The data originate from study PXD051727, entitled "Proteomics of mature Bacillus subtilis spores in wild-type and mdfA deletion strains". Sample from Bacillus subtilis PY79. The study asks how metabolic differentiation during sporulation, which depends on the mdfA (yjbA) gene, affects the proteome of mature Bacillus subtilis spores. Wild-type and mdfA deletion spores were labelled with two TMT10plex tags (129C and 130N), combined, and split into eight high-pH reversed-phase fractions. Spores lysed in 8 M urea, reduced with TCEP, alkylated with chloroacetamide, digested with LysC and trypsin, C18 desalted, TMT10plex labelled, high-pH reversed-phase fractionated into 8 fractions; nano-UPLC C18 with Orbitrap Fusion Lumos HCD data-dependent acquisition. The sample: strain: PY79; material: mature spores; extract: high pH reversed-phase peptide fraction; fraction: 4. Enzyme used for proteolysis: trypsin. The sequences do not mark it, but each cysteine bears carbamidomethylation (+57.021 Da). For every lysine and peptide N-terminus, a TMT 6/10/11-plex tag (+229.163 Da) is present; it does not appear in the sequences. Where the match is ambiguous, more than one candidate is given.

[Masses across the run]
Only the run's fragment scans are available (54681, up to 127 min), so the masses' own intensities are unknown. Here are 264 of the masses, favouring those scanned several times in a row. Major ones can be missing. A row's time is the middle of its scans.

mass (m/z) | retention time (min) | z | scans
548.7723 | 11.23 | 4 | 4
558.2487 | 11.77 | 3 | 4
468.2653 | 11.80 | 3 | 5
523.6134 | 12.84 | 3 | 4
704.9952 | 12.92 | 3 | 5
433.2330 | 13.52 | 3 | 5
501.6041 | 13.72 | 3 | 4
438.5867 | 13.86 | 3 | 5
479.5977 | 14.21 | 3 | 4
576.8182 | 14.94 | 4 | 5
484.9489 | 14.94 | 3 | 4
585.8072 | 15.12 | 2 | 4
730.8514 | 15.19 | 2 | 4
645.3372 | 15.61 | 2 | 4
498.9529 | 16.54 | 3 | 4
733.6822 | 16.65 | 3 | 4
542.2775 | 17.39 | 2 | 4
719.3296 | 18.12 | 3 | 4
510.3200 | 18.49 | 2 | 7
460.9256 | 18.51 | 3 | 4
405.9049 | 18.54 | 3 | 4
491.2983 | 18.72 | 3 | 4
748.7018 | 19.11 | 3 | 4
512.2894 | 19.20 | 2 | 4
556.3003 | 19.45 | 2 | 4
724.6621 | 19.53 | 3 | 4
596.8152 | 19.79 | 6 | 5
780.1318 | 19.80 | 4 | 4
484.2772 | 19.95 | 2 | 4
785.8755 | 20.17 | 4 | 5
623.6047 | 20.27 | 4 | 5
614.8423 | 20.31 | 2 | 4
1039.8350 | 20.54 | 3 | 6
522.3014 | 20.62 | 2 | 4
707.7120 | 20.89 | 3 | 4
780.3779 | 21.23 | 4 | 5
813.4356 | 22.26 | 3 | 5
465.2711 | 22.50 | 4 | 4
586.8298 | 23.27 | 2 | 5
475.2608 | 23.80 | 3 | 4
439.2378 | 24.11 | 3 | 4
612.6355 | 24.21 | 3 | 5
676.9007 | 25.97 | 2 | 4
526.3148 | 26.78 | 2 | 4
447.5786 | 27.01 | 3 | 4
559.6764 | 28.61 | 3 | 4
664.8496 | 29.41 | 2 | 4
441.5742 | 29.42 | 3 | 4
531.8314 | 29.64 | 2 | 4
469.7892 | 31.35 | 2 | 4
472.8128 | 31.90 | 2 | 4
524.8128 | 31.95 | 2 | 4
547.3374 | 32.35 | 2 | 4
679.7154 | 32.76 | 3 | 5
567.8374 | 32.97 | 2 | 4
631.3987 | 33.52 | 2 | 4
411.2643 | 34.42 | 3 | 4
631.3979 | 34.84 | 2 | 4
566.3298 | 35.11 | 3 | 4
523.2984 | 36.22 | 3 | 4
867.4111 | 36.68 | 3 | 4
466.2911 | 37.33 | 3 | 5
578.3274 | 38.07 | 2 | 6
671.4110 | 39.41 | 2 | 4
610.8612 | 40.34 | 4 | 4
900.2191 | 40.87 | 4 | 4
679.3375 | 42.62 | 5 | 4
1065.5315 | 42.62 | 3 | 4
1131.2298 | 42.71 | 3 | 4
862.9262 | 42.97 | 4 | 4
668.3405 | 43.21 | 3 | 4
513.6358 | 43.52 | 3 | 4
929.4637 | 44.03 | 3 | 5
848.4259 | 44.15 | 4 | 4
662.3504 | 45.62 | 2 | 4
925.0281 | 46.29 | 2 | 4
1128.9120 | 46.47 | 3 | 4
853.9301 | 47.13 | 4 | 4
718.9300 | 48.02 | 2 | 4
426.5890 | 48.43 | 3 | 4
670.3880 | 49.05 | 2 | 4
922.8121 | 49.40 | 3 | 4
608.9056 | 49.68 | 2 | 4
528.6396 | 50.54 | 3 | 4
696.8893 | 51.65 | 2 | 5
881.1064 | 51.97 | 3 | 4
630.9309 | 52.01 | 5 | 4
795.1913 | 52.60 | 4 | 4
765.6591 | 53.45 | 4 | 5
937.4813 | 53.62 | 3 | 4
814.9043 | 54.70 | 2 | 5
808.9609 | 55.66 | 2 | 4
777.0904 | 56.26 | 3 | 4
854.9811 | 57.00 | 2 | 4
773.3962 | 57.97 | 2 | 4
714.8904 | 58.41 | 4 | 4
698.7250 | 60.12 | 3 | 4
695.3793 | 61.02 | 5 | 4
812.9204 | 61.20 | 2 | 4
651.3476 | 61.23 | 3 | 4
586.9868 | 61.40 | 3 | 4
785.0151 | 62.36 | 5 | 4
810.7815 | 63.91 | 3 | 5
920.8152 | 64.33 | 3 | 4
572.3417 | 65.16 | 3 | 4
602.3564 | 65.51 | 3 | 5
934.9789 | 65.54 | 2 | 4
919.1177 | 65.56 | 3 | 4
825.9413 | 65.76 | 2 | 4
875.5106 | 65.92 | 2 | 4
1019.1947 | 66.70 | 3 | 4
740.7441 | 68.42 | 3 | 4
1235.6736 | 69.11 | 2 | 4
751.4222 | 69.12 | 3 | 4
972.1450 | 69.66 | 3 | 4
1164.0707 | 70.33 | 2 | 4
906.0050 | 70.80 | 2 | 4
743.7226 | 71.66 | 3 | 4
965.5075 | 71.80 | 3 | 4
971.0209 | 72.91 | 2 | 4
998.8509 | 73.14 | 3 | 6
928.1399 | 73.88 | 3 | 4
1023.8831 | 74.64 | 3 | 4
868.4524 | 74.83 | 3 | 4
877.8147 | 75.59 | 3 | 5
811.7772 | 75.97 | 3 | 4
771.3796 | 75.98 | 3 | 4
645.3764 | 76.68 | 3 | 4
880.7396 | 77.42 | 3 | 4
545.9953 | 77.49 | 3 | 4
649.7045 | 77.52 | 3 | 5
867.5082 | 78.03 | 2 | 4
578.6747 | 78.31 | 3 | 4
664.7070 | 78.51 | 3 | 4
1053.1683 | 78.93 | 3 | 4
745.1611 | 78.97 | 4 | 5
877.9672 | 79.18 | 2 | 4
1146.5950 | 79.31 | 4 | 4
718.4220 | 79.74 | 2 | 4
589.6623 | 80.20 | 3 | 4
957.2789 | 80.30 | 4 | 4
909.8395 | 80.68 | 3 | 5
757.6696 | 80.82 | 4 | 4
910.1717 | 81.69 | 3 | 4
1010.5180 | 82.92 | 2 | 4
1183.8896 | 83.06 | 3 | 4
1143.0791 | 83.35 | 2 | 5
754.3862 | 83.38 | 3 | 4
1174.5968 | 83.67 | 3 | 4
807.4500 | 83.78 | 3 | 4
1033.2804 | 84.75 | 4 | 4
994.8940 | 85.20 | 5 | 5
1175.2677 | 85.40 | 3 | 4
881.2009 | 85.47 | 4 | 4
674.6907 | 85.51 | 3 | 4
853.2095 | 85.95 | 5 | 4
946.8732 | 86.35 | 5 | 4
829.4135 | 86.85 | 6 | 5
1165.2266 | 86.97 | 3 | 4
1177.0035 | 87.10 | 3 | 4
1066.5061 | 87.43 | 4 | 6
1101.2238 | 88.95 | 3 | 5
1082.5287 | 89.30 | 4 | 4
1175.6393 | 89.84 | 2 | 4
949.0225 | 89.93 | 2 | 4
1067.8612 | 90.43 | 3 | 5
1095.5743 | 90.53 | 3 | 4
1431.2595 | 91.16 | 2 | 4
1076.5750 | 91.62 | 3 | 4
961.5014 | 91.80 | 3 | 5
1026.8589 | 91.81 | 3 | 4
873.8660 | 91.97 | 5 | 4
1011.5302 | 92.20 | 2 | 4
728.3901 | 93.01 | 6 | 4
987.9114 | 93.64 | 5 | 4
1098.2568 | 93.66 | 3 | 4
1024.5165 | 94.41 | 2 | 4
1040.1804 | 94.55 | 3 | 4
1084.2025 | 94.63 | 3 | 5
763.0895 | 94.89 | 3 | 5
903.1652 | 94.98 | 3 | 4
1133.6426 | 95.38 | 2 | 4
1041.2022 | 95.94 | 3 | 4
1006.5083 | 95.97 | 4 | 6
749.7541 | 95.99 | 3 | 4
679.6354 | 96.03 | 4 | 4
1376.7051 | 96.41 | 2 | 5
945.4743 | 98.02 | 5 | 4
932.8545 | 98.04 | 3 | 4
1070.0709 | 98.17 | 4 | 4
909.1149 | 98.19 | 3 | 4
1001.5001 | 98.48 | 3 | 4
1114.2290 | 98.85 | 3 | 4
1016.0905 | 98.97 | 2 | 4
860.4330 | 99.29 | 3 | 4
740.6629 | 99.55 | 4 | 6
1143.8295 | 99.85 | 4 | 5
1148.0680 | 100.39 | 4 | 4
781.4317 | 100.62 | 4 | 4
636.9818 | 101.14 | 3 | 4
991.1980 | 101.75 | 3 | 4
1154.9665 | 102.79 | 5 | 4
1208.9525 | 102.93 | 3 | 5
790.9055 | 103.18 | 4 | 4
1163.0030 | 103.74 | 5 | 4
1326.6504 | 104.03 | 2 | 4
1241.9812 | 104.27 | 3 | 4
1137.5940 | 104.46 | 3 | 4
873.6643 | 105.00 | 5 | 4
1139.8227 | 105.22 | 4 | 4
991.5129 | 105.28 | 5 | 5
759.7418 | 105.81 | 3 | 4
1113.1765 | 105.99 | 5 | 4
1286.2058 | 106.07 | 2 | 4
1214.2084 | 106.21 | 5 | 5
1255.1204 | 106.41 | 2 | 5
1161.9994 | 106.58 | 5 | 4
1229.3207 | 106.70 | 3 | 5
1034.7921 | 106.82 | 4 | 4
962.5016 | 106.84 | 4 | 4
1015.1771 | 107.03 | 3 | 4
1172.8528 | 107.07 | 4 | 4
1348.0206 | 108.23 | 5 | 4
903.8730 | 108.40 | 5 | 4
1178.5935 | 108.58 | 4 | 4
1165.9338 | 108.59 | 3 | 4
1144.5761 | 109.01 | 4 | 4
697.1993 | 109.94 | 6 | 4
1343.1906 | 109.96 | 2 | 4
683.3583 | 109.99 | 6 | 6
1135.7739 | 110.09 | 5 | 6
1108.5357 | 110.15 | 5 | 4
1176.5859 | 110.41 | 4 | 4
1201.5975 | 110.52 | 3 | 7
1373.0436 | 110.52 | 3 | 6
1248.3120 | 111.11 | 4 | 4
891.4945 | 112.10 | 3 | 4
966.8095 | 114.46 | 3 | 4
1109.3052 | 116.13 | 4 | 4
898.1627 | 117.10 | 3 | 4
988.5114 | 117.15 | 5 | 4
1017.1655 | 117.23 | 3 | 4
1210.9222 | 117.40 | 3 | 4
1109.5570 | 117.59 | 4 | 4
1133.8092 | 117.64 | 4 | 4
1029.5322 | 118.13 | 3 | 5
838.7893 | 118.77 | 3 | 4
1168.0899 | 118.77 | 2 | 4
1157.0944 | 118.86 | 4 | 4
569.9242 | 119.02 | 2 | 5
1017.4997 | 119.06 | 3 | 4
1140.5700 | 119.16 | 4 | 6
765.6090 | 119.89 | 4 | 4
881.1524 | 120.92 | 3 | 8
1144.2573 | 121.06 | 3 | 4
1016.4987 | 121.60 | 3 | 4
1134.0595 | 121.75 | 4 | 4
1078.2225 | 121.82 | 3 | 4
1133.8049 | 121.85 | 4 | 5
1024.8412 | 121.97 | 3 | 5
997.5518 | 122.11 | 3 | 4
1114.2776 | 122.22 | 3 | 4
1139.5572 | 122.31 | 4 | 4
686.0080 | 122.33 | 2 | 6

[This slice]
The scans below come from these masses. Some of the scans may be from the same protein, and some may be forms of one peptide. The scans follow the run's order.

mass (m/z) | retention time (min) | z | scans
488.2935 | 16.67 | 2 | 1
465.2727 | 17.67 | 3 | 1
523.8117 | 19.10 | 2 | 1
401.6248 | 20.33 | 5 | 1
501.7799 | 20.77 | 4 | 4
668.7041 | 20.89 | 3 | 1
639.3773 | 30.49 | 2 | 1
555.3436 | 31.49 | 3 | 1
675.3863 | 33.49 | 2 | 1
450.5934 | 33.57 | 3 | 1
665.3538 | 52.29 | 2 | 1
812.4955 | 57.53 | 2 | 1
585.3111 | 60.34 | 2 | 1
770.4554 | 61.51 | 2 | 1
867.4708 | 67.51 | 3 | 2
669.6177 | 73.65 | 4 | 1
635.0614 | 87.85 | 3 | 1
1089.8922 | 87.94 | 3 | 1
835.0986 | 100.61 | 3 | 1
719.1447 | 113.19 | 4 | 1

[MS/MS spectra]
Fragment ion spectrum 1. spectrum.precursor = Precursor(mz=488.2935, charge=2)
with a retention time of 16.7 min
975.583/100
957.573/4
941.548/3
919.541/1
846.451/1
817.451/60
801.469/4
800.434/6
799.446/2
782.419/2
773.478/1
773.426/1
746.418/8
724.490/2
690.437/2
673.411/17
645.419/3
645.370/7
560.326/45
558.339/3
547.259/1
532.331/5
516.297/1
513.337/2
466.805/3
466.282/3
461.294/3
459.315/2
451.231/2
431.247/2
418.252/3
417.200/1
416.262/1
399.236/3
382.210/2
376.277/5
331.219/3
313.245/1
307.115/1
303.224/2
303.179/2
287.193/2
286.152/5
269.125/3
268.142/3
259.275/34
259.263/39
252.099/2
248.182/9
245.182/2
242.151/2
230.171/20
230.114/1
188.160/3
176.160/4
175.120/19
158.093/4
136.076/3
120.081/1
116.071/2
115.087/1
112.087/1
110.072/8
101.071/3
Proposed peptide: TSAALQR, 95%
Protein: DNA helicase IV (helD, O32215)
Peak assignments:
y1+	175.120
y2+	303.179
y3+	416.262
y5+	558.339
y6+	645.370
b1+	331.219
b2+	418.252
b4+	560.326
b5+	673.411
b6+	801.469
y1-NH3+	158.093
y2-NH3+	286.152
y3-NH3+	399.236
a1+	303.224
a3+	461.294
a4+	532.331
a5+	645.419
a6+	773.478
precursor+	975.583
int SAA	230.114
Imm-Q	101.071
Imm-R-NH3	112.087
tag ion	230.171

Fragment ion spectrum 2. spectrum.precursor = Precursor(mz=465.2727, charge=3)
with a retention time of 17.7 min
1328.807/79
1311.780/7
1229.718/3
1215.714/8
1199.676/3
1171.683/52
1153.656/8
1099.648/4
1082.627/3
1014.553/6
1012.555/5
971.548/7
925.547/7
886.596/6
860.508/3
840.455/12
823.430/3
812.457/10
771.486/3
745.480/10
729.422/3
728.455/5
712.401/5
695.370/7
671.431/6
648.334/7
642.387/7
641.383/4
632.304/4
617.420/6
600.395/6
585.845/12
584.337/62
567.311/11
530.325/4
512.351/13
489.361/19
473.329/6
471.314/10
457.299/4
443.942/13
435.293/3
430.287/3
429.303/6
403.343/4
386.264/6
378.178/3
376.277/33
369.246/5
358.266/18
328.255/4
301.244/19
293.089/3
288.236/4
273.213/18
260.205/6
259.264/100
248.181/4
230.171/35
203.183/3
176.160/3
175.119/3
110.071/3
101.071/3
Proposed peptide: RM[+15.9949]DQQLK selected as M+1, 90%
Protein: DNA helicase IV (helD, O32215)
Peak assignments:
y1+	376.277
y2+	489.361
y3+	617.420
y4+	745.480
y5+	860.508
b3+	648.334
y1-H2O+	358.266
y3-NH3+	600.395
y4-NH3+	728.455
b3-CH4SO+	584.337
b4-CH4SO+	712.401
b5-CH4SO+	840.455
Imm-Q	101.071
tag ion	230.171

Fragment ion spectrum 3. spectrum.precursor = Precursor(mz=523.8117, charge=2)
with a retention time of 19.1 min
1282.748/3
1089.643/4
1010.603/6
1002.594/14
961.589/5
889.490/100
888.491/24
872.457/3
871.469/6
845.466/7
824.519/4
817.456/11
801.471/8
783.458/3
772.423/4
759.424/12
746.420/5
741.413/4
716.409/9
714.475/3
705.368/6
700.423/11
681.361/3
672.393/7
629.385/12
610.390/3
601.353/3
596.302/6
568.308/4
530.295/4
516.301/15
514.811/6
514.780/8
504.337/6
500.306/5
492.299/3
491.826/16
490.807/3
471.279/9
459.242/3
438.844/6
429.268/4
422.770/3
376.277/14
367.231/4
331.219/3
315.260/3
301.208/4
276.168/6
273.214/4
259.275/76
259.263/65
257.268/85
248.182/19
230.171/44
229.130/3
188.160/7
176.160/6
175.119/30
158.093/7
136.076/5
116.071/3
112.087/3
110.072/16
Proposed peptide: AQATASIR, 90%
Protein: Tetraprenyl-beta-curcumene synthase (ytpB, O34707)
Peak assignments:
y1+	175.119
y7+	746.420
b1+	301.208
b2+	429.268
b3+	500.306
b4+	601.353
b5+	672.393
b6+	759.424
y1-NH3+	158.093
y5-NH3+	530.295
b6-H2O+	741.413
a1+	273.214
precursor-H2O++	514.811
Imm-R-NH3	112.087
tag ion	230.171

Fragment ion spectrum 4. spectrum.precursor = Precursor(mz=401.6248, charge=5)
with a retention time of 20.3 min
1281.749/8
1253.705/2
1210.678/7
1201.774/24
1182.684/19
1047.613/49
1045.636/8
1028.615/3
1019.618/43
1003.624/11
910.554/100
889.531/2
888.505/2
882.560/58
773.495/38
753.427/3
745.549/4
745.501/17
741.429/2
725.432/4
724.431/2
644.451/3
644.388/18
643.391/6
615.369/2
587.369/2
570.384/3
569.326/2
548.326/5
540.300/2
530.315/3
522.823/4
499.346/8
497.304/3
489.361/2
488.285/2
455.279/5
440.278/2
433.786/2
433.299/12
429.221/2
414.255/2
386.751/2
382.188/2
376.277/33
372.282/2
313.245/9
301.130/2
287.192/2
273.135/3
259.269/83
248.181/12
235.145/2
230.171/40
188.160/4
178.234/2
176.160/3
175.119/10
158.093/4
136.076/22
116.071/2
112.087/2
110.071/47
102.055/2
Proposed peptide: KGEHHYVM[+15.9949]DGK, 95%
Protein: UPF0053 protein YugS (yugS, O05241)
Peak assignments:
y1+	376.277
y2+	433.299
y3+	548.326
b2+	644.451
b3+	773.495
b4+	910.554
b5+	1047.613
b6+	1210.678
y3-H2O+	530.315
a3+	745.501
a4+	882.560
a5+	1019.618
a6+	1182.684
int HY-CO	273.135
int HY	301.130
Imm-E	102.055
Imm-H	110.071
Imm-Y	136.076
tag ion	230.171

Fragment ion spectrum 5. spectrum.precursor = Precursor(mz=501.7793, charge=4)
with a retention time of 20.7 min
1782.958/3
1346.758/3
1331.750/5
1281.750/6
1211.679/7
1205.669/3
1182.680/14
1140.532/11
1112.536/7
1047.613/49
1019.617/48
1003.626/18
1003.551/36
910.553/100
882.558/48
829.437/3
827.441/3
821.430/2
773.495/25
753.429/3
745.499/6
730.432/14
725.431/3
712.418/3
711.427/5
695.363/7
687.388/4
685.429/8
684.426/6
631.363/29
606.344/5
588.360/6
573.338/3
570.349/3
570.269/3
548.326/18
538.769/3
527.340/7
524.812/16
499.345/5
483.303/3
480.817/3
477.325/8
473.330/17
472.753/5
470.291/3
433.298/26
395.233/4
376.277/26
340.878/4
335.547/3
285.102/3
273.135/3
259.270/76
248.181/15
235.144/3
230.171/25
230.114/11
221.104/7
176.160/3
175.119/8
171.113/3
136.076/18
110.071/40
Same neutral mass as scan 4, in a different charge state and at about the same time. Recurring here: that scan's b3+, b4+, b5+, y1+, y2+ and y3+.
Proposed peptide: KGEHHYVM[+15.9949]DGK, 99%
Protein: UPF0053 protein YugS (yugS, O05241)
Peak assignments:
y1+	376.277
y2+	433.298
y3+	548.326
y4+	695.363
b3+	773.495
b4+	910.553
b5+	1047.613
y4-CH4SO+	631.363
y5-CH4SO+	730.432
y7-H2O++	538.769
a3+	745.499
a4+	882.558
a5+	1019.617
Imm-H	110.071
Imm-Y	136.076
tag ion	230.171

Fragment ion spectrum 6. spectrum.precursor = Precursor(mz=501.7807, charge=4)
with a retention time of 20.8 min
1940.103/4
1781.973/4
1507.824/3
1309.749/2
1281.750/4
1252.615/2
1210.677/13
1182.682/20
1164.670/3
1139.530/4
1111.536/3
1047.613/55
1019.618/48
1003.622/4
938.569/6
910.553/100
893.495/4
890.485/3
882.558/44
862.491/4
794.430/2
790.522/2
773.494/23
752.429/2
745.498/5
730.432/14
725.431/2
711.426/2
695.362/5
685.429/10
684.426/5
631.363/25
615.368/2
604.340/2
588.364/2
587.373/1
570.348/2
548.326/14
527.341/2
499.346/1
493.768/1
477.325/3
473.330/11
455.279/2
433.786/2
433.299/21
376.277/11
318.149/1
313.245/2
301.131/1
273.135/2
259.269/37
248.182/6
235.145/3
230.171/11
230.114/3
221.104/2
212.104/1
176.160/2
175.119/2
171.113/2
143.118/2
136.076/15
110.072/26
Same precursor as scan 5 and at about the same time. The peaks in common include that scan's b3+, b4+, b5+, y1+, y2+, y3+ and y4+.
Proposed peptide: KGEHHYVM[+15.9949]DGK, 99%
Protein: UPF0053 protein YugS (yugS, O05241)
Peak assignments:
y1+	376.277
y2+	433.299
y3+	548.326
y4+	695.362
y5+	794.430
b3+	773.494
b4+	910.553
b5+	1047.613
b6+	1210.677
b7+	1309.749
y4-CH4SO+	631.363
y5-CH4SO+	730.432
y6-CH4SO+	893.495
a3+	745.498
a4+	882.558
a5+	1019.618
a6+	1182.682
a7+	1281.750
int HY-CO	273.135
int HY	301.131
Imm-H	110.072
Imm-Y	136.076
tag ion	230.171

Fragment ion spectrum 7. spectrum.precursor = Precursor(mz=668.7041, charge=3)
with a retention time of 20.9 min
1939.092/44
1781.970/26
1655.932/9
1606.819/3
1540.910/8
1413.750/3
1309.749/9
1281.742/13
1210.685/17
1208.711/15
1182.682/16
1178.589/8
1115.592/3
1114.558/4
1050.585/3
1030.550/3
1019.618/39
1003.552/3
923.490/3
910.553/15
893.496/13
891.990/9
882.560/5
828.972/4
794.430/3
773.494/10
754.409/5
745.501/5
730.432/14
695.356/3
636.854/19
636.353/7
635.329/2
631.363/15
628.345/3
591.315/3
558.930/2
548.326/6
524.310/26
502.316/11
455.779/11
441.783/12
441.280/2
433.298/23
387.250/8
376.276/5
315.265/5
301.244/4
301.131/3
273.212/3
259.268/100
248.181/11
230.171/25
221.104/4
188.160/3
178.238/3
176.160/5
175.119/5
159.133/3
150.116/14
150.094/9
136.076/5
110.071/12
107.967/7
Same neutral mass as scan 5, in a different charge state and at about the same time. The peaks in common include that scan's b3+, b4+, y1+, y2+, y3+ and y4+.
Proposed peptide: KGEHHYVM[+15.9949]DGK, 99%
Protein: UPF0053 protein YugS (yugS, O05241)
Peak assignments:
y1+	376.276
y2+	433.298
y3+	548.326
y4+	695.356
y5+	794.430
b3+	773.494
b3++	387.250
b4+	910.553
b4++	455.779
b5++	524.310
b6+	1210.685
b7+	1309.749
y4-CH4SO+	631.363
y5-CH4SO+	730.432
y6-CH4SO+	893.496
y7-CH4SO+	1030.550
a3+	745.501
a4+	882.560
a6+	1182.682
a7+	1281.742
Imm-H	110.071
Imm-Y	136.076
tag ion	230.171

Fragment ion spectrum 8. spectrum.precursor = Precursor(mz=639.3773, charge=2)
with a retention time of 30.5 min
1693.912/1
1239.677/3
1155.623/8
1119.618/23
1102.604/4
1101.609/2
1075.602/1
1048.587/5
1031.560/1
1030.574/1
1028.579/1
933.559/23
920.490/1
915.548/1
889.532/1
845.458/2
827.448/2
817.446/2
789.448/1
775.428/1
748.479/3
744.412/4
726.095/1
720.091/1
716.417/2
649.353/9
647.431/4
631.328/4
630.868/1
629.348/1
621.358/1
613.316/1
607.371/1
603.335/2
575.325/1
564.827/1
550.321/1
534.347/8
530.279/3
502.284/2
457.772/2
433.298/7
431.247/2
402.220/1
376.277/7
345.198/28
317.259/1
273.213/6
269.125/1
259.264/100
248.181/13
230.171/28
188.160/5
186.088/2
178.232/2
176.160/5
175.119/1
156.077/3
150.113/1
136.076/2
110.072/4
Proposed peptide: N[+0.9840]GQTLTGK, 99%
Protein: Serine protease AprX (aprX, O31788)
Peak assignments:
y1+	376.277
y2+	433.298
y3+	534.347
y4+	647.431
y5+	748.479
y7+	933.559
b1+	345.198
b2+	402.220
b3+	530.279
b4+	631.328
b5+	744.412
b6+	845.458
y7-H2O+	915.548
b4-H2O+	613.316
b6-H2O+	827.448
a3+	502.284
a4+	603.335
a5+	716.417
precursor-NH3++	630.868
tag ion	230.171

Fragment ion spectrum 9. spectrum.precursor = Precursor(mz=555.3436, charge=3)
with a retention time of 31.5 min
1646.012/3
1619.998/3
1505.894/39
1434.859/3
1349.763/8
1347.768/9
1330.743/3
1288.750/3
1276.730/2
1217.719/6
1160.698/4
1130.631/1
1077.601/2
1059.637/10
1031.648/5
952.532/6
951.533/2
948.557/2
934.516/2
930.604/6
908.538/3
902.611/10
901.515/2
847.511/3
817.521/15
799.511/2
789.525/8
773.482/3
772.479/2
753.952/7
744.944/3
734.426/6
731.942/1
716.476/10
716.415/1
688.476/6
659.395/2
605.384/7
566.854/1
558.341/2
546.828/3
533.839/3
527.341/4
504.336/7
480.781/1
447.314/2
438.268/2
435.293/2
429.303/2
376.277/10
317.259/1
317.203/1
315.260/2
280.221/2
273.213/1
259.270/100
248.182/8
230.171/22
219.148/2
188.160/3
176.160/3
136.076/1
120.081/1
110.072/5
Proposed peptide: KETIETGAK, 99%
Protein: Dihydroorotase (pyrC, P25995)
Peak assignments:
y1+	376.277
y2+	447.314
y3+	504.336
y4+	605.384
y5+	734.426
y6+	847.511
y7+	948.557
y8+	1077.601
b2+	716.476
b3+	817.521
b4+	930.604
b6+	1160.698
b7+	1217.719
b8+	1288.750
y2-H2O+	429.303
y5-H2O+	716.415
b3-H2O+	799.511
a2+	688.476
a3+	789.525
a4+	902.611
tag ion	230.171

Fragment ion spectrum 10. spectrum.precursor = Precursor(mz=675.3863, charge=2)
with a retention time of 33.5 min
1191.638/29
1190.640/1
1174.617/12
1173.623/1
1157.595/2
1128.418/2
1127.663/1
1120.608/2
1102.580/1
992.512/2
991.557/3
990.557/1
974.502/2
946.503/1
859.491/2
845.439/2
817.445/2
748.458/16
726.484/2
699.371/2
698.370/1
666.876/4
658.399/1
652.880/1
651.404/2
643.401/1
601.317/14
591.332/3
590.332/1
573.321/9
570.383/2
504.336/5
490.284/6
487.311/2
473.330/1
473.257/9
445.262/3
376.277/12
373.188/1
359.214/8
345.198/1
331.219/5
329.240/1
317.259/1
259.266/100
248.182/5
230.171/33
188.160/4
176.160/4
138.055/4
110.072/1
Proposed peptide: ENQPFQK selected as M+1, 99%
Protein: DNA helicase IV (helD, O32215)
Peak assignments:
y1+	376.277
y2+	504.336
y3+	651.404
y4+	748.458
y6+	990.557
b1+	359.214
b2+	473.257
b3+	601.317
b4+	698.370
b5+	845.439
y2-NH3+	487.311
y5-NH3+	859.491
a1+	331.219
a2+	445.262
a3+	573.321
a5+	817.445
int QPF	373.188
tag ion	230.171
b4+ iso1	699.371
y6+ iso1	991.557

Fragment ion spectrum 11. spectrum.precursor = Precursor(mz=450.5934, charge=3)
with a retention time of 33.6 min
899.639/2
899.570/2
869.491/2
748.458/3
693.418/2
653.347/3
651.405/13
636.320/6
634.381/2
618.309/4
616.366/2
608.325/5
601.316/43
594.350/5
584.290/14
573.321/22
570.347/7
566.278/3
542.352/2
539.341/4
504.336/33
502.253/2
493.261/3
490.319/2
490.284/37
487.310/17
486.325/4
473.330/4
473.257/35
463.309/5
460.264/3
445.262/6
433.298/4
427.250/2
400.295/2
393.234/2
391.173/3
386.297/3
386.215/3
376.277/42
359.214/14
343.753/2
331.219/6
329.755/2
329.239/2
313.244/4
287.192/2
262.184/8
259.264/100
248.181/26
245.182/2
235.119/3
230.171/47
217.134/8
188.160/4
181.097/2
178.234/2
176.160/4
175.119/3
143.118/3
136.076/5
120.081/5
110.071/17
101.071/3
Proposed peptide: ENQPFQK selected as M+1, 99%
Protein: DNA helicase IV (helD, O32215)
Peak assignments:
y1+	376.277
y2+	504.336
y3+	651.405
y4+	748.458
b1+	359.214
b2+	473.257
b3+	601.316
y2-H2O+	486.325
y2-NH3+	487.310
y3-NH3+	634.381
b3-NH3+	584.290
a1+	331.219
a2+	445.262
a3+	573.321
Imm-Q	101.071
Imm-F	120.081
tag ion	230.171

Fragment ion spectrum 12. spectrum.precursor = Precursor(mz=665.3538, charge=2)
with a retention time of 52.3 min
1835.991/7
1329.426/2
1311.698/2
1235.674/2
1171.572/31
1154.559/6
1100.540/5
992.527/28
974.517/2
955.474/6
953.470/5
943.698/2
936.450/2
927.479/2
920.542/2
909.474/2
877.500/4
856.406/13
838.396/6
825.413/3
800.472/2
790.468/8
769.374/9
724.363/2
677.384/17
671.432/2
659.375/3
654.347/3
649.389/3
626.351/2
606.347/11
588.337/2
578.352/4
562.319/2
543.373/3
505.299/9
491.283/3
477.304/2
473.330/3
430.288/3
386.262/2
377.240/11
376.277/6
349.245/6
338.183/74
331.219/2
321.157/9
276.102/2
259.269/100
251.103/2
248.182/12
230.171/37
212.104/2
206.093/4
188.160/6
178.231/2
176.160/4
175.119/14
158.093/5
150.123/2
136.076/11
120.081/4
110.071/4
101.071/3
Proposed peptide: FQTALSDYR, 99%
Protein: Transcriptional regulatory protein MalR (malR, O05251)
Peak assignments:
y1+	175.119
y2+	338.183
y6+	724.363
y7+	825.413
y8+	953.470
b1+	377.240
b2+	505.299
b3+	606.347
b4+	677.384
b5+	790.468
b6+	877.500
b7+	992.527
y1-NH3+	158.093
y2-NH3+	321.157
y8-NH3+	936.450
b3-H2O+	588.337
b4-H2O+	659.375
b7-H2O+	974.517
a1+	349.245
a2+	477.304
a3+	578.352
a4+	649.389
Imm-Q	101.071
Imm-F	120.081
Imm-Y	136.076
tag ion	230.171

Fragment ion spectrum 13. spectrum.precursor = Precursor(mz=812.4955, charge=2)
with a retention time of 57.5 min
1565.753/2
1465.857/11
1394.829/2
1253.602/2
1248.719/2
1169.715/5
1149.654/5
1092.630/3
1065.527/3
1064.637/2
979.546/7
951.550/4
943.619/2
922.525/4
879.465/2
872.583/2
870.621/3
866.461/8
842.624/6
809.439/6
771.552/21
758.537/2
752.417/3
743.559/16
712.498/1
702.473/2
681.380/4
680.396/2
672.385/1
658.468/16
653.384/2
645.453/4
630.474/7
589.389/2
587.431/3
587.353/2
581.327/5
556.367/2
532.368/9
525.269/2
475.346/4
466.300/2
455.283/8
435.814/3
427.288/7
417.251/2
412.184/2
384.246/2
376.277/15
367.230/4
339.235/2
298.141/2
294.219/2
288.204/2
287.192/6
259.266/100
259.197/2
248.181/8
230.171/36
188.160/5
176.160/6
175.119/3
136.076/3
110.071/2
Proposed peptide: GPAPEANLIGVK, 99%
Protein: Serine protease AprX (aprX, O31788)
Peak assignments:
y1+	376.277
y2+	475.346
y3+	532.368
y4+	645.453
y5+	758.537
y6+	872.583
y7+	943.619
y9+	1169.715
b1+	287.192
b2+	384.246
b3+	455.283
b5+	681.380
b6+	752.417
b7+	866.461
b8+	979.546
b9+	1092.630
b10+	1149.654
b11+	1248.719
a1+	259.197
a3+	427.288
a5+	653.384
a8+	951.550
a9+	1064.637
int APE	298.141
int PEAN	412.184
int PEANL	525.269
tag ion	230.171

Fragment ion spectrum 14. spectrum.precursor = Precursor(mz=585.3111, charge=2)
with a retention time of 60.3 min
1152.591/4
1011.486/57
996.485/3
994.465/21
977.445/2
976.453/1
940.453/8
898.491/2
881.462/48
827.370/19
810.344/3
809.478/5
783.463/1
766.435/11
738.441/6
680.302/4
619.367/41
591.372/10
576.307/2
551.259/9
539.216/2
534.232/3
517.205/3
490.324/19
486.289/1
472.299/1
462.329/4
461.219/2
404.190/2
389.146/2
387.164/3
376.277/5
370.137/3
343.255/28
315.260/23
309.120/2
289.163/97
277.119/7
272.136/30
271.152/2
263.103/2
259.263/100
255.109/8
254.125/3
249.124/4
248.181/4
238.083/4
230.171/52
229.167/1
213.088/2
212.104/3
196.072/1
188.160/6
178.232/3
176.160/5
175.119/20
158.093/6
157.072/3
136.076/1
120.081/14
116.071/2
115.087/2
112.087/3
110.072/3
Proposed peptide: IFEFDNR, 99%
Protein: UPF0053 protein YugS (yugS, O05241) (or a close relative)
Peak assignments:
y1+	175.119
y2+	289.163
y3+	404.190
y4+	551.259
y5+	680.302
y6+	827.370
b1+	343.255
b2+	490.324
b3+	619.367
b4+	766.435
b5+	881.462
y1-NH3+	158.093
y2-H2O+	271.152
y2-NH3+	272.136
y3-NH3+	387.164
y4-NH3+	534.232
y6-NH3+	810.344
a1+	315.260
a2+	462.329
a3+	591.372
a4+	738.441
precursor-H2O++	576.307
int FE-CO	249.124
int FD	263.103
int FE	277.119
int FEFD	539.216
Imm-R-NH3	112.087
Imm-F	120.081
tag ion	230.171

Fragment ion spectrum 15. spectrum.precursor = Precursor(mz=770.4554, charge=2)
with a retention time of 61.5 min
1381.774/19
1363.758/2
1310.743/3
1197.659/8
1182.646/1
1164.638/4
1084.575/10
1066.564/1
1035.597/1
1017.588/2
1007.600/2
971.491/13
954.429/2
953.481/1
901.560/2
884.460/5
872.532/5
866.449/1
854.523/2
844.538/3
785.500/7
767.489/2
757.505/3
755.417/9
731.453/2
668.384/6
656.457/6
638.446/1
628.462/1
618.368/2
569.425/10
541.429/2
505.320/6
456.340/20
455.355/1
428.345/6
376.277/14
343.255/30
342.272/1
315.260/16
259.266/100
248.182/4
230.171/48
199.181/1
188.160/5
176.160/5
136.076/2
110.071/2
Proposed peptide: LILSESYEK, 99%
Protein: UPF0053 protein YugS (yugS, O05241)
Peak assignments:
y1+	376.277
y2+	505.320
y3+	668.384
y4+	755.417
y5+	884.460
y6+	971.491
y7+	1084.575
y8+	1197.659
b1+	343.255
b2+	456.340
b3+	569.425
b4+	656.457
b5+	785.500
b6+	872.532
b7+	1035.597
b8+	1164.638
y5-H2O+	866.449
y6-H2O+	953.481
y7-H2O+	1066.564
b4-H2O+	638.446
b5-H2O+	767.489
b6-H2O+	854.523
b7-H2O+	1017.588
a1+	315.260
a2+	428.345
a3+	541.429
a4+	628.462
a5+	757.505
a6+	844.538
a7+	1007.600
Imm-Y	136.076
tag ion	230.171

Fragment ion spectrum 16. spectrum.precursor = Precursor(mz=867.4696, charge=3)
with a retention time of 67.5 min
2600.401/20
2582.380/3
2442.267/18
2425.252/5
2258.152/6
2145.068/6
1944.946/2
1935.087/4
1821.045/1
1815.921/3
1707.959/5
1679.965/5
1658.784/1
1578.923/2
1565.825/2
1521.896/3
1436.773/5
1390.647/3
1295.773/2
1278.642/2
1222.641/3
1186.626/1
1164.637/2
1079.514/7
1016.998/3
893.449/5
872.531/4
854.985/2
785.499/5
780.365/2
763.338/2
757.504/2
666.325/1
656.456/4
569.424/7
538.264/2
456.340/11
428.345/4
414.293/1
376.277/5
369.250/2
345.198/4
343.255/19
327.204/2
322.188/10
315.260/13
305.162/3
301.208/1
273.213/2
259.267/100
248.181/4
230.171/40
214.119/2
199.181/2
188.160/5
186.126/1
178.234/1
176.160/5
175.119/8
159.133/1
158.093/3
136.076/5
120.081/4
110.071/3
Against scan 15, this peptide measures about 1060.49 Da heavier. The peaks in common include that scan's b1+, b2+, b3+, b4+, b5+, b6+ and b8+. Shifted by that mass: scan 15's y1+ to 1436.773 (y10+ here), y2+ to 1565.825 (y11+ here), y4+ to 1815.921 (y13+ here), y5+ to 1944.946 (y14+ here), y7+ to 2145.068 (y16+ here).
Proposed peptide: LILSESYEKGEINQSEFR, 99%
Protein: UPF0053 protein YugS (yugS, O05241)
Peak assignments:
y1+	175.119
y2+	322.188
y4+	538.264
y5+	666.325
y6+	780.365
y7+	893.449
y9+	1079.514
y10+	1436.773
y11+	1565.825
y13+	1815.921
y14+	1944.946
y16+	2145.068
y17+	2258.152
b1+	343.255
b2+	456.340
b3+	569.424
b4+	656.456
b5+	785.499
b6+	872.531
b8+	1164.637
b9+	1521.896
b10+	1578.923
b11+	1707.959
b12+	1821.045
b13+	1935.087
y1-NH3+	158.093
y2-NH3+	305.162
y6-NH3+	763.338
a1+	315.260
a2+	428.345
a5+	757.504
a11+	1679.965
precursor+	2600.401
Imm-F	120.081
Imm-Y	136.076
tag ion	230.171

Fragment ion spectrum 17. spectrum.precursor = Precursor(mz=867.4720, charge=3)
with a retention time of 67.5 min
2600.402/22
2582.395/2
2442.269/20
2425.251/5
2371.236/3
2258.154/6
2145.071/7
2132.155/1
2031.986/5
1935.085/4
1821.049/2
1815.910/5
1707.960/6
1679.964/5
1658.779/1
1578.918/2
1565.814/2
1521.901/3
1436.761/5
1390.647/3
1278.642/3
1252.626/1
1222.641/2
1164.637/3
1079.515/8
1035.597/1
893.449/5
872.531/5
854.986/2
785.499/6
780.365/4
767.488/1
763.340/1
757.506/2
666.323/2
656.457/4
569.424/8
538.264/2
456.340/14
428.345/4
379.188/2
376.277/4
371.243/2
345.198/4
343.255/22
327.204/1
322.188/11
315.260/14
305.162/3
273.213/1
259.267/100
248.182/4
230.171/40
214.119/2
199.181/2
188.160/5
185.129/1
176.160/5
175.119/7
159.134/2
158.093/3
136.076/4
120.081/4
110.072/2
The same precursor as scan 16 and at about the same time. Recurring here: scan 16's y6+, y7+, y9+, y10+, y11+, y13+, y16+ and y17+.
Proposed peptide: LILSESYEKGEINQSEFR, 99%
Protein: UPF0053 protein YugS (yugS, O05241)
Peak assignments:
y1+	175.119
y2+	322.188
y4+	538.264
y5+	666.323
y6+	780.365
y7+	893.449
y9+	1079.515
y10+	1436.761
y11+	1565.814
y13+	1815.910
y15+	2031.986
y16+	2145.071
y17+	2258.154
b1+	343.255
b2+	456.340
b3+	569.424
b4+	656.457
b5+	785.499
b6+	872.531
b7+	1035.597
b8+	1164.637
b9+	1521.901
b10+	1578.918
b11+	1707.960
b12+	1821.049
b13+	1935.085
y1-NH3+	158.093
y2-NH3+	305.162
y6-NH3+	763.340
b5-H2O+	767.488
b15-H2O+	2132.155
a1+	315.260
a2+	428.345
a5+	757.506
a11+	1679.964
precursor+	2600.402
Imm-F	120.081
Imm-Y	136.076
tag ion	230.171

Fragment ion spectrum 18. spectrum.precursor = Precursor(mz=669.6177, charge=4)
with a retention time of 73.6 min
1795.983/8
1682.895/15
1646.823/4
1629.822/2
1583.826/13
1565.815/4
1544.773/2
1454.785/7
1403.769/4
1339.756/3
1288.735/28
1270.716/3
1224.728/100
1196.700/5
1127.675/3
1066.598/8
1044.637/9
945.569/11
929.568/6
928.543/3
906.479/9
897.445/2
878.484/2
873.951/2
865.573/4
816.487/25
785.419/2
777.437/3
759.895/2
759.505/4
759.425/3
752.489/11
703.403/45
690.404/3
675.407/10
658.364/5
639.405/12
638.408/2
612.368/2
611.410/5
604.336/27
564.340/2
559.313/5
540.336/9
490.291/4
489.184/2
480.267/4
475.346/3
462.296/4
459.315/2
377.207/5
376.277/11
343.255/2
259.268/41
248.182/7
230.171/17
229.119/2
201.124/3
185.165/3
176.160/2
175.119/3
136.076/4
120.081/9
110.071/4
Proposed peptide: M[+15.9949]INVLIVEDDPM[+15.9949]VGELNKR, 99%
Protein: Transcriptional regulatory protein MalR (malR, O05251)
Peak assignments:
y1+	175.119
y4+	759.505
y6+	945.569
y7+	1044.637
y9+	1288.735
y11++	759.895
y13++	873.951
y15+++	658.364
b1+	377.207
b2+	490.291
b3+	604.336
b4+	703.403
b5+	816.487
b6+	929.568
y6-NH3+	928.543
y8-CH4SO+	1127.675
y9-CH4SO+	1224.728
y9-H2O+	1270.716
y10-CH4SO+	1339.756
y11-CH4SO+	1454.785
y12-CH4SO+	1583.826
y12-H2O+	1629.822
y13-CH4SO+	1682.895
y14-CH4SO+	1795.983
b3-CH4SO+	540.336
b4-CH4SO+	639.405
b5-CH4SO+	752.489
b6-CH4SO+	865.573
a2+	462.296
a4+	675.407
tag ion	230.171

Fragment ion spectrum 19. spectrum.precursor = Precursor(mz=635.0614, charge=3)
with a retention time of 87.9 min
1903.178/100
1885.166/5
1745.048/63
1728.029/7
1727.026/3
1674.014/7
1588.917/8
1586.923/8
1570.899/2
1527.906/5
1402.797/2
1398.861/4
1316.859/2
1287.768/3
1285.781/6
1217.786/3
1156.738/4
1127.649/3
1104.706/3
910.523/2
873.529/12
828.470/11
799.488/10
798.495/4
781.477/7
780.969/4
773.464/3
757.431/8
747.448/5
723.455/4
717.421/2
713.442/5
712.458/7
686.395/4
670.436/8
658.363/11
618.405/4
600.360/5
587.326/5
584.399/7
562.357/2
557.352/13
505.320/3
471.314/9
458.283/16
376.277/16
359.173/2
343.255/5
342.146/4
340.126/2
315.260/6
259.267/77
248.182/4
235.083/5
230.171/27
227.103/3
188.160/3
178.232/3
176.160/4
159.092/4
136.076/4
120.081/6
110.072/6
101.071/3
Proposed peptide: IDEVLKELEK, 99%
Protein: DNA helicase IV (helD, O32215)
Peak assignments:
y1+	376.277
y2+	505.320
y3+	618.405
y4+	747.448
y5+	1104.706
y6+	1217.786
y7+	1316.859
y8++	723.455
y9++	780.969
b1+	343.255
b2+	458.283
b3+	587.326
b4+	686.395
b6+	1156.738
b7+	1285.781
b8+	1398.861
b9+	1527.906
a1+	315.260
precursor+	1903.178
tag ion	230.171

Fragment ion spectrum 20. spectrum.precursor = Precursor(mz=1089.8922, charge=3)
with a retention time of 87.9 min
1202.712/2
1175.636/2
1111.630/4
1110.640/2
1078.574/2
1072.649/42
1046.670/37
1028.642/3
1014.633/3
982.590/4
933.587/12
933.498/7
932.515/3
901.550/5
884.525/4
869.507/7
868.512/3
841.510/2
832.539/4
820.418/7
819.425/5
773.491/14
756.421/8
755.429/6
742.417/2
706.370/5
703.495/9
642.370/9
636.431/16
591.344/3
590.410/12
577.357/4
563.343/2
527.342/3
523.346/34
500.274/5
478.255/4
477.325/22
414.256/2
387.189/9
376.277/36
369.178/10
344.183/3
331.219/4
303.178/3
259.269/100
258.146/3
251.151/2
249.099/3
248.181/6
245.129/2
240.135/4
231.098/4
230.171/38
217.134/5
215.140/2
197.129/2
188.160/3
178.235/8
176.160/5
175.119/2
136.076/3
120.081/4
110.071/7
Proposed peptide: not identified

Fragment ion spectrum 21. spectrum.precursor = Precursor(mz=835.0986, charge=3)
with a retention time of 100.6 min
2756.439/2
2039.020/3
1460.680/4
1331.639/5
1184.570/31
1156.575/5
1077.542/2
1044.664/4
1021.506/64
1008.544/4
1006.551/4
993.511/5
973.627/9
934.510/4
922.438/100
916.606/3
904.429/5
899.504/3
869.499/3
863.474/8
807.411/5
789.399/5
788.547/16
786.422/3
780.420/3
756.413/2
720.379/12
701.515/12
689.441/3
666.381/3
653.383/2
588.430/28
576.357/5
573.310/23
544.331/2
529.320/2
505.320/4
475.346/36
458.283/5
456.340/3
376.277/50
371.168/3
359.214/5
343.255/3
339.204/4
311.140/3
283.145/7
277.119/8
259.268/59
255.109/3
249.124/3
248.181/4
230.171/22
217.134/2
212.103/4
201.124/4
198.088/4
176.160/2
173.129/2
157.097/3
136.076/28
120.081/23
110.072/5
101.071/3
Proposed peptide: no peptide assigned

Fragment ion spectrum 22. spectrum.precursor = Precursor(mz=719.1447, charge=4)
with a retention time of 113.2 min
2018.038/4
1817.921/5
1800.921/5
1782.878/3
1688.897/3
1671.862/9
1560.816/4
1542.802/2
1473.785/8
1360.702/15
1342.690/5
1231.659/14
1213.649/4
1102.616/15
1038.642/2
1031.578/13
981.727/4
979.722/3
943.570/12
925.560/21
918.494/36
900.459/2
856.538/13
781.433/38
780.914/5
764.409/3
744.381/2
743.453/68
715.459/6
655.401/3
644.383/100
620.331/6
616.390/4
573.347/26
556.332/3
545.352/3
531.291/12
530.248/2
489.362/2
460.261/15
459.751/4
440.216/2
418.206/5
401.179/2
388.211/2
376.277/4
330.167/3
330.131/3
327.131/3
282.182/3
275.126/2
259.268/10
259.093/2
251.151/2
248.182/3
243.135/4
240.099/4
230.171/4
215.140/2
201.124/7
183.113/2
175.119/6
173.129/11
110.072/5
Proposed peptide: TEIAVISLEQSLEEAIHHIINER, 98%
Protein: UPF0053 protein YugS (yugS, O05241)
Peak assignments:
y1+	175.119
y3+	418.206
y4+	531.291
y6+	781.433
y7+	918.494
y7++	459.751
y8+	1031.578
y9+	1102.616
y10+	1231.659
y11+	1360.702
y12+	1473.785
y13+	1560.816
y13++	780.914
y15+	1817.921
y17+	2018.038
b2+	460.261
b3+	573.347
b4+	644.383
b5+	743.453
b6+	856.538
b7+	943.570
y3-NH3+	401.179
y6-NH3+	764.409
y10-H2O+	1213.649
y11-H2O+	1342.690
y13-H2O+	1542.802
y14-NH3+	1671.862
y15-H2O++	900.459
b7-H2O+	925.560
b8-H2O+	1038.642
a3+	545.352
a4+	616.390
a5+	715.459
int IS-CO	173.129
int IS-H2O	183.113
int IS	201.124
int EI-CO	215.140
int EI	243.135
int IH	251.151
int EE	259.093
int HH	275.126
int EEA	330.131
int SLE	330.167
int IHH	388.211
Imm-H	110.072
tag ion	230.171

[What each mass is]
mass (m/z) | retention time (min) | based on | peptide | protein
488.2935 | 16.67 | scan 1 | TSAALQR | helD
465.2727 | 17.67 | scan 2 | RM[+15.9949]DQQLK selected as M+1 | helD
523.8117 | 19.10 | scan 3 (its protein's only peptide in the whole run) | AQATASIR | ytpB (rests on one peptide)
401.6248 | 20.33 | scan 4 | KGEHHYVM[+15.9949]DGK | yugS
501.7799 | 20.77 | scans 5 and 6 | KGEHHYVM[+15.9949]DGK | yugS
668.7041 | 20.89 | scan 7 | KGEHHYVM[+15.9949]DGK | yugS
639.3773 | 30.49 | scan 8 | N[+0.9840]GQTLTGK | aprX
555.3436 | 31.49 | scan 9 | KETIETGAK | pyrC
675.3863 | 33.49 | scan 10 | ENQPFQK selected as M+1 | helD
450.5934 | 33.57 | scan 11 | ENQPFQK selected as M+1 | helD
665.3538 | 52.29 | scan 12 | FQTALSDYR | malR
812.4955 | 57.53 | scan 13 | GPAPEANLIGVK | aprX
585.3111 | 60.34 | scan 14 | IFEFDNR | yugS (or a close relative)
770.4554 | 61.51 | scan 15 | LILSESYEK | yugS
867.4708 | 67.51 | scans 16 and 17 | LILSESYEKGEINQSEFR | yugS
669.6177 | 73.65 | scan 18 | M[+15.9949]INVLIVEDDPM[+15.9949]VGELNKR | malR
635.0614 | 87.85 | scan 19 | IDEVLKELEK | helD
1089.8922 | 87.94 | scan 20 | unassigned | -
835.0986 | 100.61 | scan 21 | unassigned | -
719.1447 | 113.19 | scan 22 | TEIAVISLEQSLEEAIHHIINER | yugS

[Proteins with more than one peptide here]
- Scans 1, 2, 10, 11 and 19: 4 peptides of DNA helicase IV (helD, O32215). These scans cover residues 15-24, 84-90, 240-246 and 696-702 of its 774 residues.
- Scans 4, 5, 6, 7, 14, 15, 16, 17 and 22: 5 peptides of UPF0053 protein YugS (yugS, O05241). These scans cover residues 186-203, 208-214, 224-246 and 353-363 of its 429 residues. 1 of the peptides could also come from a close relative.
- Scans 8 and 13: 2 peptides of Serine protease AprX (aprX, O31788). These scans cover residues 140-147 and 208-219 of its 442 residues.
- Scans 12 and 18: 2 peptides of Transcriptional regulatory protein MalR (malR, O05251). These scans cover residues 1-19 and 111-119 of its 235 residues.